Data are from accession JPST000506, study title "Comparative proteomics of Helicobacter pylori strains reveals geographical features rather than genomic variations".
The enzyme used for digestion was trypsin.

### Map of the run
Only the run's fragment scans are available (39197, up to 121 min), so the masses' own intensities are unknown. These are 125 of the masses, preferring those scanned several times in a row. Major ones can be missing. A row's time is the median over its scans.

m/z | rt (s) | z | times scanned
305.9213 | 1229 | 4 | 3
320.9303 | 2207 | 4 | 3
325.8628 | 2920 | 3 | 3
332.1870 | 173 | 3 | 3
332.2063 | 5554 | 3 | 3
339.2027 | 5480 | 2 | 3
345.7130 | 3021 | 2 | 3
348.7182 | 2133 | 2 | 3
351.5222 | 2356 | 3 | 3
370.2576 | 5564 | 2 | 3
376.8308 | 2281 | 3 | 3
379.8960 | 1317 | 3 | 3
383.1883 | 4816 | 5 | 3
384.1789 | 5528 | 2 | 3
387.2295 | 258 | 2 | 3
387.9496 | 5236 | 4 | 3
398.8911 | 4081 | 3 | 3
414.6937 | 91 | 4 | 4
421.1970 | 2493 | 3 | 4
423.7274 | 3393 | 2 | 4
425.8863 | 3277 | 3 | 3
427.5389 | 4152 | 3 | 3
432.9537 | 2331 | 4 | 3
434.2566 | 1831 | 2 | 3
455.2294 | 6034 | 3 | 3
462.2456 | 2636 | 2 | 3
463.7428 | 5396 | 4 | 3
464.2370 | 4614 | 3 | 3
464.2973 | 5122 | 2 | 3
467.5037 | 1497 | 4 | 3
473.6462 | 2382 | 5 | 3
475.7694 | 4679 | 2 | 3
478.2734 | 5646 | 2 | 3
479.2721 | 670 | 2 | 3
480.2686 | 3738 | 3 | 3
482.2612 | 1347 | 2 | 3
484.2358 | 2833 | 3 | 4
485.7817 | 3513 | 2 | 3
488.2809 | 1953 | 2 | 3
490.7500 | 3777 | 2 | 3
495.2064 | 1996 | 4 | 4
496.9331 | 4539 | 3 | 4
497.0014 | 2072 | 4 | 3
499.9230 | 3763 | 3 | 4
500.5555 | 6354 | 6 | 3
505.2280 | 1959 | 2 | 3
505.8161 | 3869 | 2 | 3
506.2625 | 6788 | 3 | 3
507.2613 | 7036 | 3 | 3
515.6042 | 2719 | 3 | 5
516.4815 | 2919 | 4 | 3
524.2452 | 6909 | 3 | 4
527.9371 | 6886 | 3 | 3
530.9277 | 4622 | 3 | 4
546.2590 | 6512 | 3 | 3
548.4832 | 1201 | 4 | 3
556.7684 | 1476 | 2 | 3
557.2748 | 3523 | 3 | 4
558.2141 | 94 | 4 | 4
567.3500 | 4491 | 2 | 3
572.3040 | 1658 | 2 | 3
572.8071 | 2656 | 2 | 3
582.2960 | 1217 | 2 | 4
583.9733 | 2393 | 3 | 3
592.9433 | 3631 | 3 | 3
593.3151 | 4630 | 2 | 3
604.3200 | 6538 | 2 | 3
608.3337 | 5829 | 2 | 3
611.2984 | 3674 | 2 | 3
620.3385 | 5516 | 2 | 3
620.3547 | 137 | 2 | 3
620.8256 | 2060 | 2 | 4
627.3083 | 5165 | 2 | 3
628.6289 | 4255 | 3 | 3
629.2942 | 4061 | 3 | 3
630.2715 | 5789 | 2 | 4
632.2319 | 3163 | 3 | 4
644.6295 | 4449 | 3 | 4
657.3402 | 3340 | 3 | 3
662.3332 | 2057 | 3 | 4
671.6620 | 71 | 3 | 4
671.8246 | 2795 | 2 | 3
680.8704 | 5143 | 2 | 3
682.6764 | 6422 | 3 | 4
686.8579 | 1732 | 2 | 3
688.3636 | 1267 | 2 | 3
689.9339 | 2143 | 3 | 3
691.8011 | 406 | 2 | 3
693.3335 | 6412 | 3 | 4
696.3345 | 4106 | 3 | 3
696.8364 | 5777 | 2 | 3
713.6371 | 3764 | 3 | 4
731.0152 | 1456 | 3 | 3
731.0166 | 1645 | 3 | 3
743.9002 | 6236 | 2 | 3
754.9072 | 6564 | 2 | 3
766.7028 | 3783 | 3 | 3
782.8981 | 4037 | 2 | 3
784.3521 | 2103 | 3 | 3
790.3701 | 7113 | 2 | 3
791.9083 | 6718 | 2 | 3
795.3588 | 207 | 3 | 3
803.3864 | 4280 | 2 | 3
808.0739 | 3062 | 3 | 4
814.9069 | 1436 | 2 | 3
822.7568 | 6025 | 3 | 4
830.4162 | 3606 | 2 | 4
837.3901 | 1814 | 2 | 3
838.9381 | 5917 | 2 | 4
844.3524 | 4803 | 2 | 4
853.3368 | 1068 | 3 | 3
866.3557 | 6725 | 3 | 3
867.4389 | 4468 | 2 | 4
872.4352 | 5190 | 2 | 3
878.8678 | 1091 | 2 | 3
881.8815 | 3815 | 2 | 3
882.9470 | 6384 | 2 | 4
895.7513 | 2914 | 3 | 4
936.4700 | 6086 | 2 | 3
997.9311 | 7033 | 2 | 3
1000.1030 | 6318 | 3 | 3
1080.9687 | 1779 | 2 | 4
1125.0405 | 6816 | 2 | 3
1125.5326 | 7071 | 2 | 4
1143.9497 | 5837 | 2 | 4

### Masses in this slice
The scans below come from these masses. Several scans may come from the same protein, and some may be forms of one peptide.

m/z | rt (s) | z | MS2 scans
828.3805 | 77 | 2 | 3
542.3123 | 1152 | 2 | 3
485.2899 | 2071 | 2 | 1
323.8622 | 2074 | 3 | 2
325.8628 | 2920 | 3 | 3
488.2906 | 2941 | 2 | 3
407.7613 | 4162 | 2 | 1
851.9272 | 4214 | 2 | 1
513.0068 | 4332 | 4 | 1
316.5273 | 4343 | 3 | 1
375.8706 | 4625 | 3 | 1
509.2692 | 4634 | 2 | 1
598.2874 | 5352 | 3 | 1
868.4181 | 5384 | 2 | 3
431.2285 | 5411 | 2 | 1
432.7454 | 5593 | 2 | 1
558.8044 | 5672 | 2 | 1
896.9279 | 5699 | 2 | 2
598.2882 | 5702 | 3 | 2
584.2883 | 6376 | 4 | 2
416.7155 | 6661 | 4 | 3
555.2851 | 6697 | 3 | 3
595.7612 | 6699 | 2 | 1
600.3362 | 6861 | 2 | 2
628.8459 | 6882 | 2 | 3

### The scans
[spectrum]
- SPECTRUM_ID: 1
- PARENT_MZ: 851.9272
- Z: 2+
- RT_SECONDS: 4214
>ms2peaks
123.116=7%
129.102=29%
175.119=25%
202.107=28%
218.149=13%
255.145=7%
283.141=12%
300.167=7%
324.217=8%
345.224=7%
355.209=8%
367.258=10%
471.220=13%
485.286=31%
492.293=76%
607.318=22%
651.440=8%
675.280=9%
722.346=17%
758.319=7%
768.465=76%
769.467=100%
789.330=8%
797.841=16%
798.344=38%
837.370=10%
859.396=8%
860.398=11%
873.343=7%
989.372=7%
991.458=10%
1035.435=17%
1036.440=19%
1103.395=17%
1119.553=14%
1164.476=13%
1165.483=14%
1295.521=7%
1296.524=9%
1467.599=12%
Plausible peptides:
- LNQDIKEESADEIAK, probability 90%
Protein: Holliday junction branch migration complex subunit RuvB (ruvB, Q9ZM57)
Assignments:
- y1-H2O, 129.10
- y2, 218.15
- b4, 471.22
- y9, 991.46
- y10, 1119.55

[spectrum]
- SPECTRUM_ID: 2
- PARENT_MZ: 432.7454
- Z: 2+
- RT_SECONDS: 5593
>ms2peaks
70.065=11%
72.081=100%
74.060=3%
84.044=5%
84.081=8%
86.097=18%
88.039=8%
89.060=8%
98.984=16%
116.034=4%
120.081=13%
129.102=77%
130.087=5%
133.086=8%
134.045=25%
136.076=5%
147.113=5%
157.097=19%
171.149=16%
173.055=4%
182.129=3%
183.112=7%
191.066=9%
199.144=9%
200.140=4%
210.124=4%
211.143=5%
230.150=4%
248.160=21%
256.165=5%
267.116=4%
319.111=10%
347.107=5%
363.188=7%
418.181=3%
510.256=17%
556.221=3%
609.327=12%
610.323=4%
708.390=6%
Plausible peptides:
- GVVVFDTK, probability 99%
Protein: a variant or close relative of 5'-nucleotidase C-terminal domain-containing protein (HG562_00500, A0AAE7TRZ0)
Assignments:
- immonium V, 72.08
- immonium T, 74.06
- immonium K-NH3, 84.08
- immonium D, 88.04
- immonium F, 120.08
- a2, 129.10
- y1-NH3, 130.09
- y1, 147.11
- b2, 157.10
- internal VV-CO, 171.15
- internal VV, 199.14
- y2-H2O, 230.15
- y2, 248.16
- b3, 256.17
- y3, 363.19
- y4, 510.26
- y5, 609.33
- y6, 708.39

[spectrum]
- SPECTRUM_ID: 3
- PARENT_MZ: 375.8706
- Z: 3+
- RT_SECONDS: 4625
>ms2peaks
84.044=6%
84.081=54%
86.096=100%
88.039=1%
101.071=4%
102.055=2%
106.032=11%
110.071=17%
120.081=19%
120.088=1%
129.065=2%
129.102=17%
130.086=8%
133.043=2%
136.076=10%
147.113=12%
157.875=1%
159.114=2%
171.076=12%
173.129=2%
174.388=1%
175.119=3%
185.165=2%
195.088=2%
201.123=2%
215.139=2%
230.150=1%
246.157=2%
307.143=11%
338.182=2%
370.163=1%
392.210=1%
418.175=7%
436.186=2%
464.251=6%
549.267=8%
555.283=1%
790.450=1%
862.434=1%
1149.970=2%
Plausible peptides:
- KTSFILEC[+57.0215]K, probability 99%
Protein: Multifunctional fusion protein (trpCF, A0AAW9KWK1)
Assignments:
- immonium E-H2O, 84.04
- immonium K-NH3, 84.08
- immonium L/I, 86.10
- immonium E, 102.06
- immonium F, 120.08
- y1-H2O, 129.10
- y1-NH3, 130.09
- immonium C(cam), 133.04
- y1, 147.11
- b2, 230.15
- y2, 307.14
- y3-H2O, 418.18
- y3, 436.19
- b4, 464.25
- y4, 549.27

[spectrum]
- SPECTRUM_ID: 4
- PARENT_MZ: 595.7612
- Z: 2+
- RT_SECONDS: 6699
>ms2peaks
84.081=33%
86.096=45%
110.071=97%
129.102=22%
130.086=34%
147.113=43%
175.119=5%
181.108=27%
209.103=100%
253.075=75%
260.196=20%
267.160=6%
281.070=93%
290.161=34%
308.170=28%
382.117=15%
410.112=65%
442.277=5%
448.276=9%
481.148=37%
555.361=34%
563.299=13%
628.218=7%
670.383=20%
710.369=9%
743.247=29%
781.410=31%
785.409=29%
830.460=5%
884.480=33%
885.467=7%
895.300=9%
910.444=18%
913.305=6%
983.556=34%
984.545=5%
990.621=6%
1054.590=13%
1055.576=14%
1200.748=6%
Plausible peptides:
- C[+39.9949]HEAFDSTLK, probability 75%
Protein: Uncharacterized protein (BB451_07190, A0AB73RHY1), if the peptide is right
Assignments:
- immonium K-NH3, 84.08
- immonium L/I, 86.10
- immonium H, 110.07
- y1-H2O, 129.10
- y1-NH3, 130.09
- y1, 147.11
- a2, 253.08
- y2, 260.20
- b2, 281.07
- a3, 382.12
- b3, 410.11
- y4, 448.28
- b4, 481.15
- y5, 563.30
- b5, 628.22
- y6, 710.37
- b6, 743.25
- y7, 781.41
- y8, 910.44
- b8-H2O, 913.31

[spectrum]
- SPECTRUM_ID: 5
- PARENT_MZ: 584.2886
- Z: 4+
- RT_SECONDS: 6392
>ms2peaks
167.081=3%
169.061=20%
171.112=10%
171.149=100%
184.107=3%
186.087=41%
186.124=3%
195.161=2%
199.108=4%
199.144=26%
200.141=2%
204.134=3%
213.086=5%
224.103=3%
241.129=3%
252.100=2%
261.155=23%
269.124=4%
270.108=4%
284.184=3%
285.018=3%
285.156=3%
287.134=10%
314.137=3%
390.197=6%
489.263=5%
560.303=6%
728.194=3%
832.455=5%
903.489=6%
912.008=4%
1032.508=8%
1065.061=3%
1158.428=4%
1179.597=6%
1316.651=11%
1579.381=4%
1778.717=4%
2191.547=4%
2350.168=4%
Plausible peptides:
- VVGQTPTDGYHFEASK[+57.0215]AVEGGK, probability 40%
Protein: Flavodoxin (fldA, Q9ZK53), if the peptide is right
Assignments:
- internal AV, 171.11
- a2, 171.15
- internal GQ, 186.09
- y2-H2O, 186.12
- internal TP, 199.11
- b2, 199.14
- y2, 204.13
- y3, 261.16
- internal GQT-H2O, 269.12
- internal VGQ, 285.16
- internal GQT, 287.13
- y4, 390.20
- y5, 489.26
- y6, 560.30
- y8, 832.46
- y9, 903.49
- y11, 1179.60
- y12, 1316.65

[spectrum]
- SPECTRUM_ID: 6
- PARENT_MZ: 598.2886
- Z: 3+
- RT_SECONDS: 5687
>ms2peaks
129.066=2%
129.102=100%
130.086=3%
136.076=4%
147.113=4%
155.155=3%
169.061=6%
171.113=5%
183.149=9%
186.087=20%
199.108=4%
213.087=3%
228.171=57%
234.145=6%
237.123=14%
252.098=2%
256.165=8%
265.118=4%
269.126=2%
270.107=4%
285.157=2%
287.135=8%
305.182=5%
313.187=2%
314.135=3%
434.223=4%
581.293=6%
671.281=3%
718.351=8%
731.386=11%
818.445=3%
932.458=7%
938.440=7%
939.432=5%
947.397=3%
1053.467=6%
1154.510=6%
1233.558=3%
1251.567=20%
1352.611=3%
Plausible peptides:
- [+57.0215]-VVGQTPTDGYHFEASK, probability 75%
Protein: Flavodoxin (fldA, Q9ZK53), if the peptide is right
Assignments:
- a1, 129.10
- y1-NH3, 130.09
- immonium Y, 136.08
- y1, 147.11
- internal TP-CO, 171.11
- internal GQ, 186.09
- internal TP, 199.11
- a2, 228.17
- y2, 234.15
- b2, 256.17
- internal GQT-H2O, 269.13
- internal VGQ, 285.16
- internal GQT, 287.14
- y3, 305.18
- b3, 313.19
- internal PTD, 314.14
- y4, 434.22
- y5, 581.29
- internal PTDGYH, 671.28
- y6, 718.35
- y8, 938.44
- y9, 1053.47
- y10, 1154.51
- y11-H2O, 1233.56
- y11, 1251.57
- y12, 1352.61

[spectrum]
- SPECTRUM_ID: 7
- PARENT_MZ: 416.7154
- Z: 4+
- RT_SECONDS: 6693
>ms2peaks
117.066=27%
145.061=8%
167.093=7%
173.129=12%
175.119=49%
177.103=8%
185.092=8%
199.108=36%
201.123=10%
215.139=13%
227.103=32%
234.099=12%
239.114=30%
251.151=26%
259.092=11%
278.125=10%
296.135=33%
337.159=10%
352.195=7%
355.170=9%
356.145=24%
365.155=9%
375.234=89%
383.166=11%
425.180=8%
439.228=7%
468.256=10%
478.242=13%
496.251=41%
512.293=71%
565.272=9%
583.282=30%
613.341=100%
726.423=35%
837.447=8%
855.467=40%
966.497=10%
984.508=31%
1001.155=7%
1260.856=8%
Plausible peptides:
- SGTHLSPEEITHSIR, probability 99%
Protein: Ferric uptake regulation protein (fur, O25671)
Assignments:
- a2, 117.07
- b2, 145.06
- internal LS-CO, 173.13
- y1, 175.12
- internal SP, 185.09
- internal PE-CO, 199.11
- internal LS, 201.12
- internal IT, 215.14
- internal PE, 227.10
- internal TH, 239.11
- internal HL, 251.15
- internal EE, 259.09
- internal GTH-H2O, 278.13
- internal GTH, 296.14
- internal THL, 352.20
- a4, 355.17
- internal PEE, 356.15
- b4-H2O, 365.16
- y3, 375.23
- b4, 383.17
- internal THLS, 439.23
- a5, 468.26
- b5-H2O, 478.24
- b5, 496.25
- y4, 512.29
- b6-H2O, 565.27
- b6, 583.28
- y5, 613.34
- y6, 726.42
- y7, 855.47
- y8-H2O, 966.50
- y8, 984.51

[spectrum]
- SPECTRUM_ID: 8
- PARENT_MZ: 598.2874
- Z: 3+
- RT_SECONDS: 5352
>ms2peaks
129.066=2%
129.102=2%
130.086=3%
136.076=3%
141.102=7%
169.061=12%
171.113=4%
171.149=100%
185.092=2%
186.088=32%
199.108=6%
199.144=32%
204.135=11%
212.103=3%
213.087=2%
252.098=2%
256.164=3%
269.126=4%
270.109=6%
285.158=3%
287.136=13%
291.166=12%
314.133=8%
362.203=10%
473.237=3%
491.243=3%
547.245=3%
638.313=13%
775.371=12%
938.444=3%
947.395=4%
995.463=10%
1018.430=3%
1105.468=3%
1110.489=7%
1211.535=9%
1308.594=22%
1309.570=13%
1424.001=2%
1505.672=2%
Plausible peptides: unidentified

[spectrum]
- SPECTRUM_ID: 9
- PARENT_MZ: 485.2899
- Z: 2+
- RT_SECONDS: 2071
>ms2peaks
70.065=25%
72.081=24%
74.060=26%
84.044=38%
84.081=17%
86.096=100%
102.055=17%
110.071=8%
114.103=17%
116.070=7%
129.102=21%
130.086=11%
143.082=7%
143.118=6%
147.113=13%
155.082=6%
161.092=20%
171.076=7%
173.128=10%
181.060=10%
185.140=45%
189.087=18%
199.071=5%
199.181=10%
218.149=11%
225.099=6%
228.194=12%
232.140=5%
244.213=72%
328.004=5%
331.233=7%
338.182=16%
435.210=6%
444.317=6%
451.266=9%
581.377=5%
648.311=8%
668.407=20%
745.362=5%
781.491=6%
Plausible peptides:
- TSISHIIAK, probability 99%
Protein: Holliday junction branch migration complex subunit RuvB (ruvB, Q9ZM57)
Assignments:
- a1, 74.06
- immonium K-NH3, 84.08
- immonium L/I, 86.10
- immonium H, 110.07
- y1-H2O, 129.10
- y1-NH3, 130.09
- y1, 147.11
- a2, 161.09
- b2-H2O, 171.08
- b2, 189.09
- y2, 218.15
- y3, 331.23
- internal ISH, 338.18
- y4, 444.32
- internal ISHI, 451.27
- y5, 581.38
- y6, 668.41
- y7, 781.49

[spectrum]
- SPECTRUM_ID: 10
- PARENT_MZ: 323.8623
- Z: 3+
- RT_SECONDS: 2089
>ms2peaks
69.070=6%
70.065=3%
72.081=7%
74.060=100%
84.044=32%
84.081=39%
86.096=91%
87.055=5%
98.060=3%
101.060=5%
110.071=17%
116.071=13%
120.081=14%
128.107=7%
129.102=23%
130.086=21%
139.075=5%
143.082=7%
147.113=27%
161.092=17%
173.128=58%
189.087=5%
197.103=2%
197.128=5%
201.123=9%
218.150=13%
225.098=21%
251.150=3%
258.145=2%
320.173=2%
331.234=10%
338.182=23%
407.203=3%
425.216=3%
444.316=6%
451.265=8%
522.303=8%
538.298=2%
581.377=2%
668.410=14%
Same neutral mass as scan 9, at another charge and at about the same time. Recurring here: that scan's b2, y1, y2, y3, y4, y5 and y6.
Plausible peptides:
- TSISHIIAK, probability 99%
Protein: Holliday junction branch migration complex subunit RuvB (ruvB, Q9ZM57)
Assignments:
- y1^2+, 74.06
- immonium K-NH3, 84.08
- immonium L/I, 86.10
- immonium H, 110.07
- y1-H2O, 129.10
- y1-NH3, 130.09
- y1, 147.11
- a2, 161.09
- b2, 189.09
- internal SH-CO, 197.10
- y2-NH3, 201.12
- y2, 218.15
- internal SH, 225.10
- internal HI, 251.15
- b6^2+, 320.17
- y3, 331.23
- internal ISH, 338.18
- internal SISH, 425.22
- y4, 444.32
- internal ISHI, 451.27
- y5, 581.38
- y6, 668.41

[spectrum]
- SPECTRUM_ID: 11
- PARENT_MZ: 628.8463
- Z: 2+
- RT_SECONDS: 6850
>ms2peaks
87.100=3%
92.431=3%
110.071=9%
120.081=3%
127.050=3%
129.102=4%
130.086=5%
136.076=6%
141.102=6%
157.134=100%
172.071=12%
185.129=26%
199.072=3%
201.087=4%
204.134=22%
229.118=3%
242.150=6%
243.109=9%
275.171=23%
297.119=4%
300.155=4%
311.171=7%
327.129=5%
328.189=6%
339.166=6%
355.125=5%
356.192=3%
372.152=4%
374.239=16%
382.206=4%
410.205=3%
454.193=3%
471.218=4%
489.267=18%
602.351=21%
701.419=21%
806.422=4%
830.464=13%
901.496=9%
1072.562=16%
Plausible peptides: not identified

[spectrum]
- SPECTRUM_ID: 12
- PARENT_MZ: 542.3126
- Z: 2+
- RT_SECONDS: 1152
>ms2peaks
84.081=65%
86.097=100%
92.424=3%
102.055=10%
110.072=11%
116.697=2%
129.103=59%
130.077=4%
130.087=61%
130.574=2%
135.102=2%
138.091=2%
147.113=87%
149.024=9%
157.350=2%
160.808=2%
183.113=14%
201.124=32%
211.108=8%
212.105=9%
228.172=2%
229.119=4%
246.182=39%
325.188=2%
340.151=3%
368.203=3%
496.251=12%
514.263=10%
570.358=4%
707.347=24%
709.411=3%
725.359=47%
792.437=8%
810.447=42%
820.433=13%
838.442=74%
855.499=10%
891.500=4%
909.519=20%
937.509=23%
Plausible peptides:
- EVERPNIVK, probability 99%
Protein: Transcription elongation factor GreA (greA, A0AAE7DTQ2)
Assignments:
- immonium K-NH3, 84.08
- immonium L/I, 86.10
- a1, 102.06
- y1-H2O, 129.10
- y1-NH3, 130.09
- y1, 147.11
- a2, 201.12
- b2-H2O, 211.11
- internal PN, 212.11
- y2-H2O, 228.17
- b2, 229.12
- y2, 246.18
- internal PNI, 325.19
- b3-H2O, 340.15
- internal RPN, 368.20
- b4-H2O, 496.25
- b4, 514.26
- y5, 570.36
- b6-H2O, 707.35
- b6, 725.36
- a7, 810.45
- b7-H2O, 820.43
- b7, 838.44
- y7, 855.50
- a8, 909.52
- b8, 937.51

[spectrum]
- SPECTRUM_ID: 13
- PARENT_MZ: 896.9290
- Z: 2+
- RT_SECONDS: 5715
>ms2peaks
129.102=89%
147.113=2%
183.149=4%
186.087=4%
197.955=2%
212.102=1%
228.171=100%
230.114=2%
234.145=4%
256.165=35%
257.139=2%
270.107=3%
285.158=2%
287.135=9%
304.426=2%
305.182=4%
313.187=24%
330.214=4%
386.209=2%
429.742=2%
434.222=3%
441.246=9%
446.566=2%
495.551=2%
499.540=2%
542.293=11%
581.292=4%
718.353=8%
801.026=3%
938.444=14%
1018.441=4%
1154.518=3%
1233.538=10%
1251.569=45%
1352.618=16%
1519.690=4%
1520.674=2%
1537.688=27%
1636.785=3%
Plausible peptides:
- [+57.0215]-VVGQTPTDGYHFEASK, probability 85%
Protein: Flavodoxin (fldA, Q9ZK53)
Assignments:
- a1, 129.10
- y1, 147.11
- internal GQ, 186.09
- internal QT-H2O, 212.10
- a2, 228.17
- internal QT, 230.11
- y2, 234.15
- b2, 256.17
- internal VGQ, 285.16
- internal GQT, 287.14
- y3, 305.18
- b3, 313.19
- y4, 434.22
- b4, 441.25
- b5, 542.29
- y5, 581.29
- y6, 718.35
- y8, 938.44
- y10, 1154.52
- y11-H2O, 1233.54
- y11, 1251.57
- y12, 1352.62
- y14-H2O, 1519.69
- y14-NH3, 1520.67
- y14, 1537.69
- y15, 1636.79

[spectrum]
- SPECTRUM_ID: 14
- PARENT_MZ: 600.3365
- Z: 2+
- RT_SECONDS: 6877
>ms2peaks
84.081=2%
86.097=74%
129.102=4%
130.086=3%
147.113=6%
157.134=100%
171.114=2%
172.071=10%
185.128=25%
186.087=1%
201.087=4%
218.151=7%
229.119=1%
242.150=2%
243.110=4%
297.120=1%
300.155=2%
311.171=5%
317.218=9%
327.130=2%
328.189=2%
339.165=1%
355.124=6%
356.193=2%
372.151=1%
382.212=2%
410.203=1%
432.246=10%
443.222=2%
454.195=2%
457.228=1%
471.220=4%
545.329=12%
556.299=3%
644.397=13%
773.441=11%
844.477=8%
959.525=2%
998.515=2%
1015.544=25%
Plausible peptides:
- AIGNAEVIDVAK, probability 99%
Protein: Flavodoxin (fldA, Q9ZK53)
Assignments:
- immonium K-NH3, 84.08
- immonium L/I, 86.10
- y1-H2O, 129.10
- y1-NH3, 130.09
- y1, 147.11
- a2, 157.13
- internal IG, 171.11
- internal GN, 172.07
- b2, 185.13
- internal NA, 186.09
- internal AE, 201.09
- y2, 218.15
- internal EV, 229.12
- b3, 242.15
- internal GNA, 243.11
- internal AEV, 300.16
- y3, 317.22
- internal VID, 328.19
- b4-NH3, 339.17
- b4, 356.19
- internal GNAE, 372.15
- b5-NH3, 410.20
- y4, 432.25
- internal EVID, 457.23
- y5, 545.33
- y11-NH3^2+, 556.30
- y6, 644.40
- y7, 773.44
- y8, 844.48
- y10-NH3, 998.52
- y10, 1015.54

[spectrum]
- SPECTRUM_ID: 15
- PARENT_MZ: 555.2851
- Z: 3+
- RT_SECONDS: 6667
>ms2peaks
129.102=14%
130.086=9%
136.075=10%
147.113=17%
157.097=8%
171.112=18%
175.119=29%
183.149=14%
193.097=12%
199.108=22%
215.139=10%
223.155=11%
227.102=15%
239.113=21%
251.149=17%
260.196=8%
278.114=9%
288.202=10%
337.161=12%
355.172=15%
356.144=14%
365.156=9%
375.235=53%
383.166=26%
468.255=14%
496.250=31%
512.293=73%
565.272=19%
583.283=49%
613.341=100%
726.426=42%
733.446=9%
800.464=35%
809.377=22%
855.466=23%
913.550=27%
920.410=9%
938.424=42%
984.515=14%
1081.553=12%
The same neutral mass as scan 7, in a different charge state and at about the same time. The peaks in common include scan 7's b6, y1, y3, y4, y5, y6, y7 and y8.
Plausible peptides:
- SGTHLSPEEITHSIR, probability 99%
Protein: Ferric uptake regulation protein (fur, O25671)
Assignments:
- y1, 175.12
- internal PE-CO, 199.11
- internal IT, 215.14
- internal HL-CO, 223.16
- internal PE, 227.10
- internal TH, 239.11
- internal HL, 251.15
- y2, 288.20
- a4, 355.17
- internal PEE, 356.14
- b4-H2O, 365.16
- y3, 375.24
- b4, 383.17
- a5, 468.26
- b5, 496.25
- y4, 512.29
- b6-H2O, 565.27
- b6, 583.28
- y5, 613.34
- y6, 726.43
- b8, 809.38
- y7, 855.47
- b9-H2O, 920.41
- b9, 938.42
- y8, 984.52
- y9, 1081.55

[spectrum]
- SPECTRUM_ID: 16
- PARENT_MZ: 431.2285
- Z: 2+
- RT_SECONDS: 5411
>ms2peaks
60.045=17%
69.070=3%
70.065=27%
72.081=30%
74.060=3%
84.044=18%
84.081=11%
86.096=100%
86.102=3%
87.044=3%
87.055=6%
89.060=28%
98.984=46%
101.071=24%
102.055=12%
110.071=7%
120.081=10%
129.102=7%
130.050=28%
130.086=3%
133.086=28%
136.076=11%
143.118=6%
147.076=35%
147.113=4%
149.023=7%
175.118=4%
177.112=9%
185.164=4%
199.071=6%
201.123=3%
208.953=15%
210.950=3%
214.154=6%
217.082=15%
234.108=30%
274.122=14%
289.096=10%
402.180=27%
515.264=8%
Plausible peptides:
- LC[+57.0215]QIISQ, probability 70%
Protein: Dihydroneopterin aldolase (HGK51_03965, A0ABD7CDA6), if the peptide is right
Assignments:
- immonium S, 60.05
- immonium Q-NH3, 84.04
- immonium L/I, 86.10
- immonium Q, 101.07
- y1-NH3, 130.05
- y1, 147.08
- internal IS, 201.12
- y2-NH3, 217.08
- y2, 234.11
- b2, 274.12
- internal C[+57.0215]Q, 289.10
- b3, 402.18
- b4, 515.26

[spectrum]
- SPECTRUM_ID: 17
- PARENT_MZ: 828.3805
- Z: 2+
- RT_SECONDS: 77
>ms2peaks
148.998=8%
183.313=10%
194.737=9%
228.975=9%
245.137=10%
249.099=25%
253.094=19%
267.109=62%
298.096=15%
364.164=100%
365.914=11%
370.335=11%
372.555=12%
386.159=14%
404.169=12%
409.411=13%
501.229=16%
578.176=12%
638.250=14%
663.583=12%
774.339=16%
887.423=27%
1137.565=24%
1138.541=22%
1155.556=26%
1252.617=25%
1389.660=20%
Plausible peptides:
- EHHDHIIC[+57.0215]LHC[+57.0215]GK, probability 99%
Protein: Ferric uptake regulation protein (fur, O25671)
Assignments:
- b2-H2O, 249.10
- internal HD, 253.09
- b2, 267.11
- internal HC[+57.0215], 298.10
- y3, 364.16
- b3-H2O, 386.16
- b3, 404.17
- y4, 501.23
- b5-H2O, 638.25
- y6, 774.34
- y7, 887.42
- y9, 1137.57
- b9, 1155.56
- y10, 1252.62
- y11, 1389.66

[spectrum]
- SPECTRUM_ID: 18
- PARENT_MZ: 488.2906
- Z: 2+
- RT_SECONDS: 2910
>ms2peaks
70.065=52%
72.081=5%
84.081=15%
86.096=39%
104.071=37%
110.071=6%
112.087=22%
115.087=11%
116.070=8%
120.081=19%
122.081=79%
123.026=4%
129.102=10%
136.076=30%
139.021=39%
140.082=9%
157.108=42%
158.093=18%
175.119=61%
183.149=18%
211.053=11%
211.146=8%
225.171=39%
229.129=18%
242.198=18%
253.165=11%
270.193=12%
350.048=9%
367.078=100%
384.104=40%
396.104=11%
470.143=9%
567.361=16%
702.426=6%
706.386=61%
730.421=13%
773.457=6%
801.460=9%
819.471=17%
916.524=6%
Plausible peptides:
- RIPISYAR, probability 99%
Protein: Protein translocase subunit SecY (secY, O25879)
Assignments:
- immonium P, 70.07
- immonium L/I, 86.10
- immonium R-NH3, 112.09
- immonium Y, 136.08
- y1-H2O, 157.11
- y1-NH3, 158.09
- y1, 175.12
- y2-NH3, 229.13
- a2, 242.20
- b2-NH3, 253.17
- b2, 270.19
- b5, 567.36
- a6, 702.43
- y6, 706.39
- b6, 730.42
- b7, 801.46
- y7, 819.47

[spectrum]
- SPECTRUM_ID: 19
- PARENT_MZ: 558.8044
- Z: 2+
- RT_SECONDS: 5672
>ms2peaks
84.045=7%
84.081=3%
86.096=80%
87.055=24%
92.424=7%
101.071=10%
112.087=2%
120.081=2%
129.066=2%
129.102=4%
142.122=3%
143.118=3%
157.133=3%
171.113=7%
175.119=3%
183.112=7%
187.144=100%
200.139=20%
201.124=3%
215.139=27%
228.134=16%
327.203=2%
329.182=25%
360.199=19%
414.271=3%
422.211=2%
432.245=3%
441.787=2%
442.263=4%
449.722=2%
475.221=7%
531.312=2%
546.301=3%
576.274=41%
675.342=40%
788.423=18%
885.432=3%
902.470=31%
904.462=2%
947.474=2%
Plausible peptides:
- TLNLVTDANR, probability 99%
Protein: 5'-nucleotidase C-terminal domain-containing protein (HG562_00500, A0AAE7TRZ0)
Assignments:
- immonium L/I, 86.10
- immonium N, 87.06
- immonium R-NH3, 112.09
- y1, 175.12
- internal VT-H2O, 183.11
- a2, 187.14
- internal LN-CO, 200.14
- internal VT, 201.12
- b2, 215.14
- internal LN, 228.13
- internal NLV, 327.20
- b3, 329.18
- y3, 360.20
- a4, 414.27
- b4, 442.26
- y4, 475.22
- y5, 576.27
- y6, 675.34
- y7, 788.42
- y8, 902.47

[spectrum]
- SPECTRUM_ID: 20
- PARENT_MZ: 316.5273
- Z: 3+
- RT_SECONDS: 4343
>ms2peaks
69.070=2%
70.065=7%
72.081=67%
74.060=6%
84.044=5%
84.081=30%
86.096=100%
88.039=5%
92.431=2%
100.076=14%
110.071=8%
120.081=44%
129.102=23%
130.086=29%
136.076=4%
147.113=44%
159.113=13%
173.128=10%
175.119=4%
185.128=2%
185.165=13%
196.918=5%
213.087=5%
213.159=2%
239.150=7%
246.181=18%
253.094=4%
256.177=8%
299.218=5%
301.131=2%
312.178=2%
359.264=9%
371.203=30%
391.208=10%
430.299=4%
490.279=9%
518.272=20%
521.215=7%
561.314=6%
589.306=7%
Plausible peptides:
- VRDFALVK, probability 99%
Protein: Holliday junction branch migration complex subunit RuvB (ruvB, Q9ZM57)
Assignments:
- immonium V, 72.08
- y1^2+, 74.06
- immonium K-NH3, 84.08
- immonium L/I, 86.10
- immonium D, 88.04
- b2-NH3^2+, 120.08
- y1-H2O, 129.10
- y1-NH3, 130.09
- y1, 147.11
- internal AL, 185.13
- internal LV-CO, 185.17
- internal LV, 213.16
- b2-NH3, 239.15
- y2, 246.18
- b2, 256.18
- y3, 359.26
- b3, 371.20
- y4, 430.30
- a4, 490.28
- b4, 518.27
- a5, 561.31
- b5, 589.31

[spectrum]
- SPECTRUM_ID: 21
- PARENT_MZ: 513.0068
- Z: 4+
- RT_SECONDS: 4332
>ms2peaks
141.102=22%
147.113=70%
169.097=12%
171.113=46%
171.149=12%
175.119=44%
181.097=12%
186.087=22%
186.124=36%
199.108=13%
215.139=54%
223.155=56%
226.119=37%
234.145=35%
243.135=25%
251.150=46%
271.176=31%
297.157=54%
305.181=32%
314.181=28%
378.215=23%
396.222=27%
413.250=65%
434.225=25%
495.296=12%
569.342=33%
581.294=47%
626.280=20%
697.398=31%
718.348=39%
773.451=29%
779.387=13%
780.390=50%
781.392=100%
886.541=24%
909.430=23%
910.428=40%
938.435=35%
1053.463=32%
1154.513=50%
Relative to scan 13, the neutral mass is about 256.15 Da heavier. Recurring here: that scan's y1, y2, y3, y4, y5, y6, y8 and y10. Moved by the same mass: scan 13's b3 to 569.34 (b6 here), b4 to 697.40 (b7 here).
Plausible peptides:
- [+57.0215]-AGKVVGQTPTDGYHFEASK, probability 75%
Protein: Flavodoxin (fldA, Q9ZK53), if the peptide is right
Assignments:
- y1, 147.11
- internal TP-CO, 171.11
- internal TP-H2O, 181.10
- b2, 186.09
- internal GK, 186.12
- internal TP, 199.11
- y2, 234.15
- b3-NH3, 297.16
- y3, 305.18
- b3, 314.18
- b4-NH3, 396.22
- b4, 413.25
- y4, 434.23
- b5-NH3, 495.30
- b6, 569.34
- y5, 581.29
- y11^2+, 626.28
- b7, 697.40
- y6, 718.35
- y8, 938.44
- y9, 1053.46
- y10, 1154.51

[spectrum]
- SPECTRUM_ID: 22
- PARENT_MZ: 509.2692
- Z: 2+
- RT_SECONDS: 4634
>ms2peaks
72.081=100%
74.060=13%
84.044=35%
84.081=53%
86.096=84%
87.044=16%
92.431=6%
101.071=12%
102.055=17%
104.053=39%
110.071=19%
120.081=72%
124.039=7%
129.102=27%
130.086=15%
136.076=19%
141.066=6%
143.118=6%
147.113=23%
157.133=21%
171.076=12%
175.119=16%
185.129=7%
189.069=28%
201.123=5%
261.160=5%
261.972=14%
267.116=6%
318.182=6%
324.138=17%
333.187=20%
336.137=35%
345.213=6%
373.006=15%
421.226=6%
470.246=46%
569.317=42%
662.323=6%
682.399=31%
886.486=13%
Plausible peptides:
- MGFLVHSAR, probability 99%
Protein: Chemotaxis protein CheV3 (cheV3, O25154)
Assignments:
- immonium V, 72.08
- immonium L/I, 86.10
- immonium M, 104.05
- immonium H, 110.07
- immonium F, 120.08
- y1, 175.12
- b2, 189.07
- internal FL, 261.16
- internal GFL, 318.18
- y3, 333.19
- b3, 336.14
- y4, 470.25
- y5, 569.32
- y6, 682.40
- y8, 886.49

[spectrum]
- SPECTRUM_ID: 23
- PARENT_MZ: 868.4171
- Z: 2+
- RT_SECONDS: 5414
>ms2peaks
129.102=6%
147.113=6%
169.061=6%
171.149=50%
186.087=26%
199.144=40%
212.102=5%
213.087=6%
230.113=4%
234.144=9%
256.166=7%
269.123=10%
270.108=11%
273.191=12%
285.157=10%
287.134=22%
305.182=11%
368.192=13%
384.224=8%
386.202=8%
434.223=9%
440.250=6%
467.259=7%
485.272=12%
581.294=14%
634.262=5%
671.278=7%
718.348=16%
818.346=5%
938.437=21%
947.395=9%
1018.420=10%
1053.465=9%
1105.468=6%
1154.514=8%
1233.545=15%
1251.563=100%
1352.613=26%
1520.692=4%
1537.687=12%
Compared with scan 13, this peptide measures about 57.02 Da lighter. Recurring here: that scan's y4, y5, y6, y8, y10, y11, y12 and y14. Moved by the same mass: scan 13's b2 to 199.14, b3 to 256.17, b4 to 384.22, b5 to 485.27.
Plausible peptides:
- VVGQTPTDGYHFEASK, probability 99%
Protein: Flavodoxin (fldA, Q9ZK53)
Assignments:
- y1-H2O, 129.10
- y1, 147.11
- a2, 171.15
- internal GQ, 186.09
- b2, 199.14
- internal QT-H2O, 212.10
- internal QT, 230.11
- y2, 234.14
- b3, 256.17
- internal GQT-H2O, 269.12
- internal VGQ, 285.16
- internal GQT, 287.13
- y3, 305.18
- b4, 384.22
- internal VGQT, 386.20
- y4, 434.22
- b5-H2O, 467.26
- b5, 485.27
- y5, 581.29
- internal PTDGYH, 671.28
- y6, 718.35
- y8, 938.44
- y9, 1053.47
- y10, 1154.51
- y11-H2O, 1233.55
- y11, 1251.56
- y12, 1352.61
- y14, 1537.69

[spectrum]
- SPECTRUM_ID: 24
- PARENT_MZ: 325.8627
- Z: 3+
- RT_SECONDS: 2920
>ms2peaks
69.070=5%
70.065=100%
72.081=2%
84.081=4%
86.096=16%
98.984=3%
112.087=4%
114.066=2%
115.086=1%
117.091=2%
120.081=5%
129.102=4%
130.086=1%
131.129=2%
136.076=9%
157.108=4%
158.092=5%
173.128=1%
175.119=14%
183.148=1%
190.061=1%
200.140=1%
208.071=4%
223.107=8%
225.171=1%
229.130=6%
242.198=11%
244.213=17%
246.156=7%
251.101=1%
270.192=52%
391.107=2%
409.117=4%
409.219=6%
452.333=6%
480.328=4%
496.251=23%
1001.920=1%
Plausible peptides:
- RIPISYAR, probability 99%
Protein: Protein translocase subunit SecY (secY, O25879)
Assignments:
- immonium P, 70.07
- immonium L/I, 86.10
- immonium R-NH3, 112.09
- immonium Y, 136.08
- y1-H2O, 157.11
- y1-NH3, 158.09
- y1, 175.12
- internal SY-CO, 223.11
- y2-NH3, 229.13
- a2, 242.20
- y2, 246.16
- internal SY, 251.10
- b2, 270.19
- y3, 409.22
- a4, 452.33
- b4, 480.33
- y4, 496.25

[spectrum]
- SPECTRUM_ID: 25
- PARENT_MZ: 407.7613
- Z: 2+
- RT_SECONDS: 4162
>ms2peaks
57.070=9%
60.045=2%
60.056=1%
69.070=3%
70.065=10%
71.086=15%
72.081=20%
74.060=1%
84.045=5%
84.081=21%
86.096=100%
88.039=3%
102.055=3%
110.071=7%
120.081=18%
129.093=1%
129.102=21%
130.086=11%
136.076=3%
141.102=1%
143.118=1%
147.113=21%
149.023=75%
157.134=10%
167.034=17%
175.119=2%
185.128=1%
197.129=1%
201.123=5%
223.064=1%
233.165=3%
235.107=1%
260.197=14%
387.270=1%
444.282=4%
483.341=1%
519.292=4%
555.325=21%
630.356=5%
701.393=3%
Plausible peptides: not identified

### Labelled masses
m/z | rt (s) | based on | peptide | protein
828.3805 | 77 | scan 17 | EHHDHIIC[+57.0215]LHC[+57.0215]GK | fur
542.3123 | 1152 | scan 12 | EVERPNIVK | greA
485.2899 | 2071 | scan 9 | TSISHIIAK | ruvB
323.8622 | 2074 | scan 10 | TSISHIIAK | ruvB
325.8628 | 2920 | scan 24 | RIPISYAR | secY
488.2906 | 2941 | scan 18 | RIPISYAR | secY
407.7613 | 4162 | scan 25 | unlabelled | -
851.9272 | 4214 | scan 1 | LNQDIKEESADEIAK | ruvB
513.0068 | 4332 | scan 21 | [+57.0215]-AGKVVGQTPTDGYHFEASK (uncertain) | fldA, if the peptide is right
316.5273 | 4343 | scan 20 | VRDFALVK | ruvB
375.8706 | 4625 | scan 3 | KTSFILEC[+57.0215]K | trpCF
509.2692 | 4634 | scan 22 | MGFLVHSAR | cheV3
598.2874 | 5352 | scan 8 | unlabelled | -
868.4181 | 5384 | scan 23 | VVGQTPTDGYHFEASK | fldA
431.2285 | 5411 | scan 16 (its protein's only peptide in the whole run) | LC[+57.0215]QIISQ (uncertain) | Dihydroneopterin aldolase (A0ABD7CDA6), if the peptide is right (rests on one peptide)
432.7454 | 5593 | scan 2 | GVVVFDTK | a variant or close relative of 5'-nucleotidase C-terminal domain-containing protein (A0AAE7TRZ0)
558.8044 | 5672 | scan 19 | TLNLVTDANR | 5'-nucleotidase C-terminal domain-containing protein (A0AAE7TRZ0)
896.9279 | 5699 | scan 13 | [+57.0215]-VVGQTPTDGYHFEASK | fldA
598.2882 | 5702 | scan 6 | [+57.0215]-VVGQTPTDGYHFEASK (uncertain) | fldA, if the peptide is right
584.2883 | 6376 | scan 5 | VVGQTPTDGYHFEASK[+57.0215]AVEGGK (only a guess) | fldA, if the peptide is right
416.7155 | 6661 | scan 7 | SGTHLSPEEITHSIR | fur
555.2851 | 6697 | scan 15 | SGTHLSPEEITHSIR | fur
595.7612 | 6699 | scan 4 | C[+39.9949]HEAFDSTLK (uncertain) | Uncharacterized protein (A0AB73RHY1), if the peptide is right
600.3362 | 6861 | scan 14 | AIGNAEVIDVAK | fldA
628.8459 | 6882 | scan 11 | unlabelled | -

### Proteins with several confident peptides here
- Scans 1, 9, 10 and 20: 3 peptides of Holliday junction branch migration complex subunit RuvB (ruvB, Q9ZM57). These scans cover residues 67-75, 198-212 and 228-235 of its 336 residues.
- Scans 2 and 19: 2 peptides of 5'-nucleotidase C-terminal domain-containing protein (HG562_00500, A0AAE7TRZ0) or of its close relatives.
- Scans 7, 15 and 17: 2 peptides of Ferric uptake regulation protein (fur, O25671). These scans cover residues 39-53 and 95-107 of its 150 residues.
- Scans 13, 14 and 23: 2 peptides of Flavodoxin (fldA, Q9ZK53). These scans cover residues 25-36 and 112-127 of its 164 residues. Scans 5, 6 and 21 may belong here too.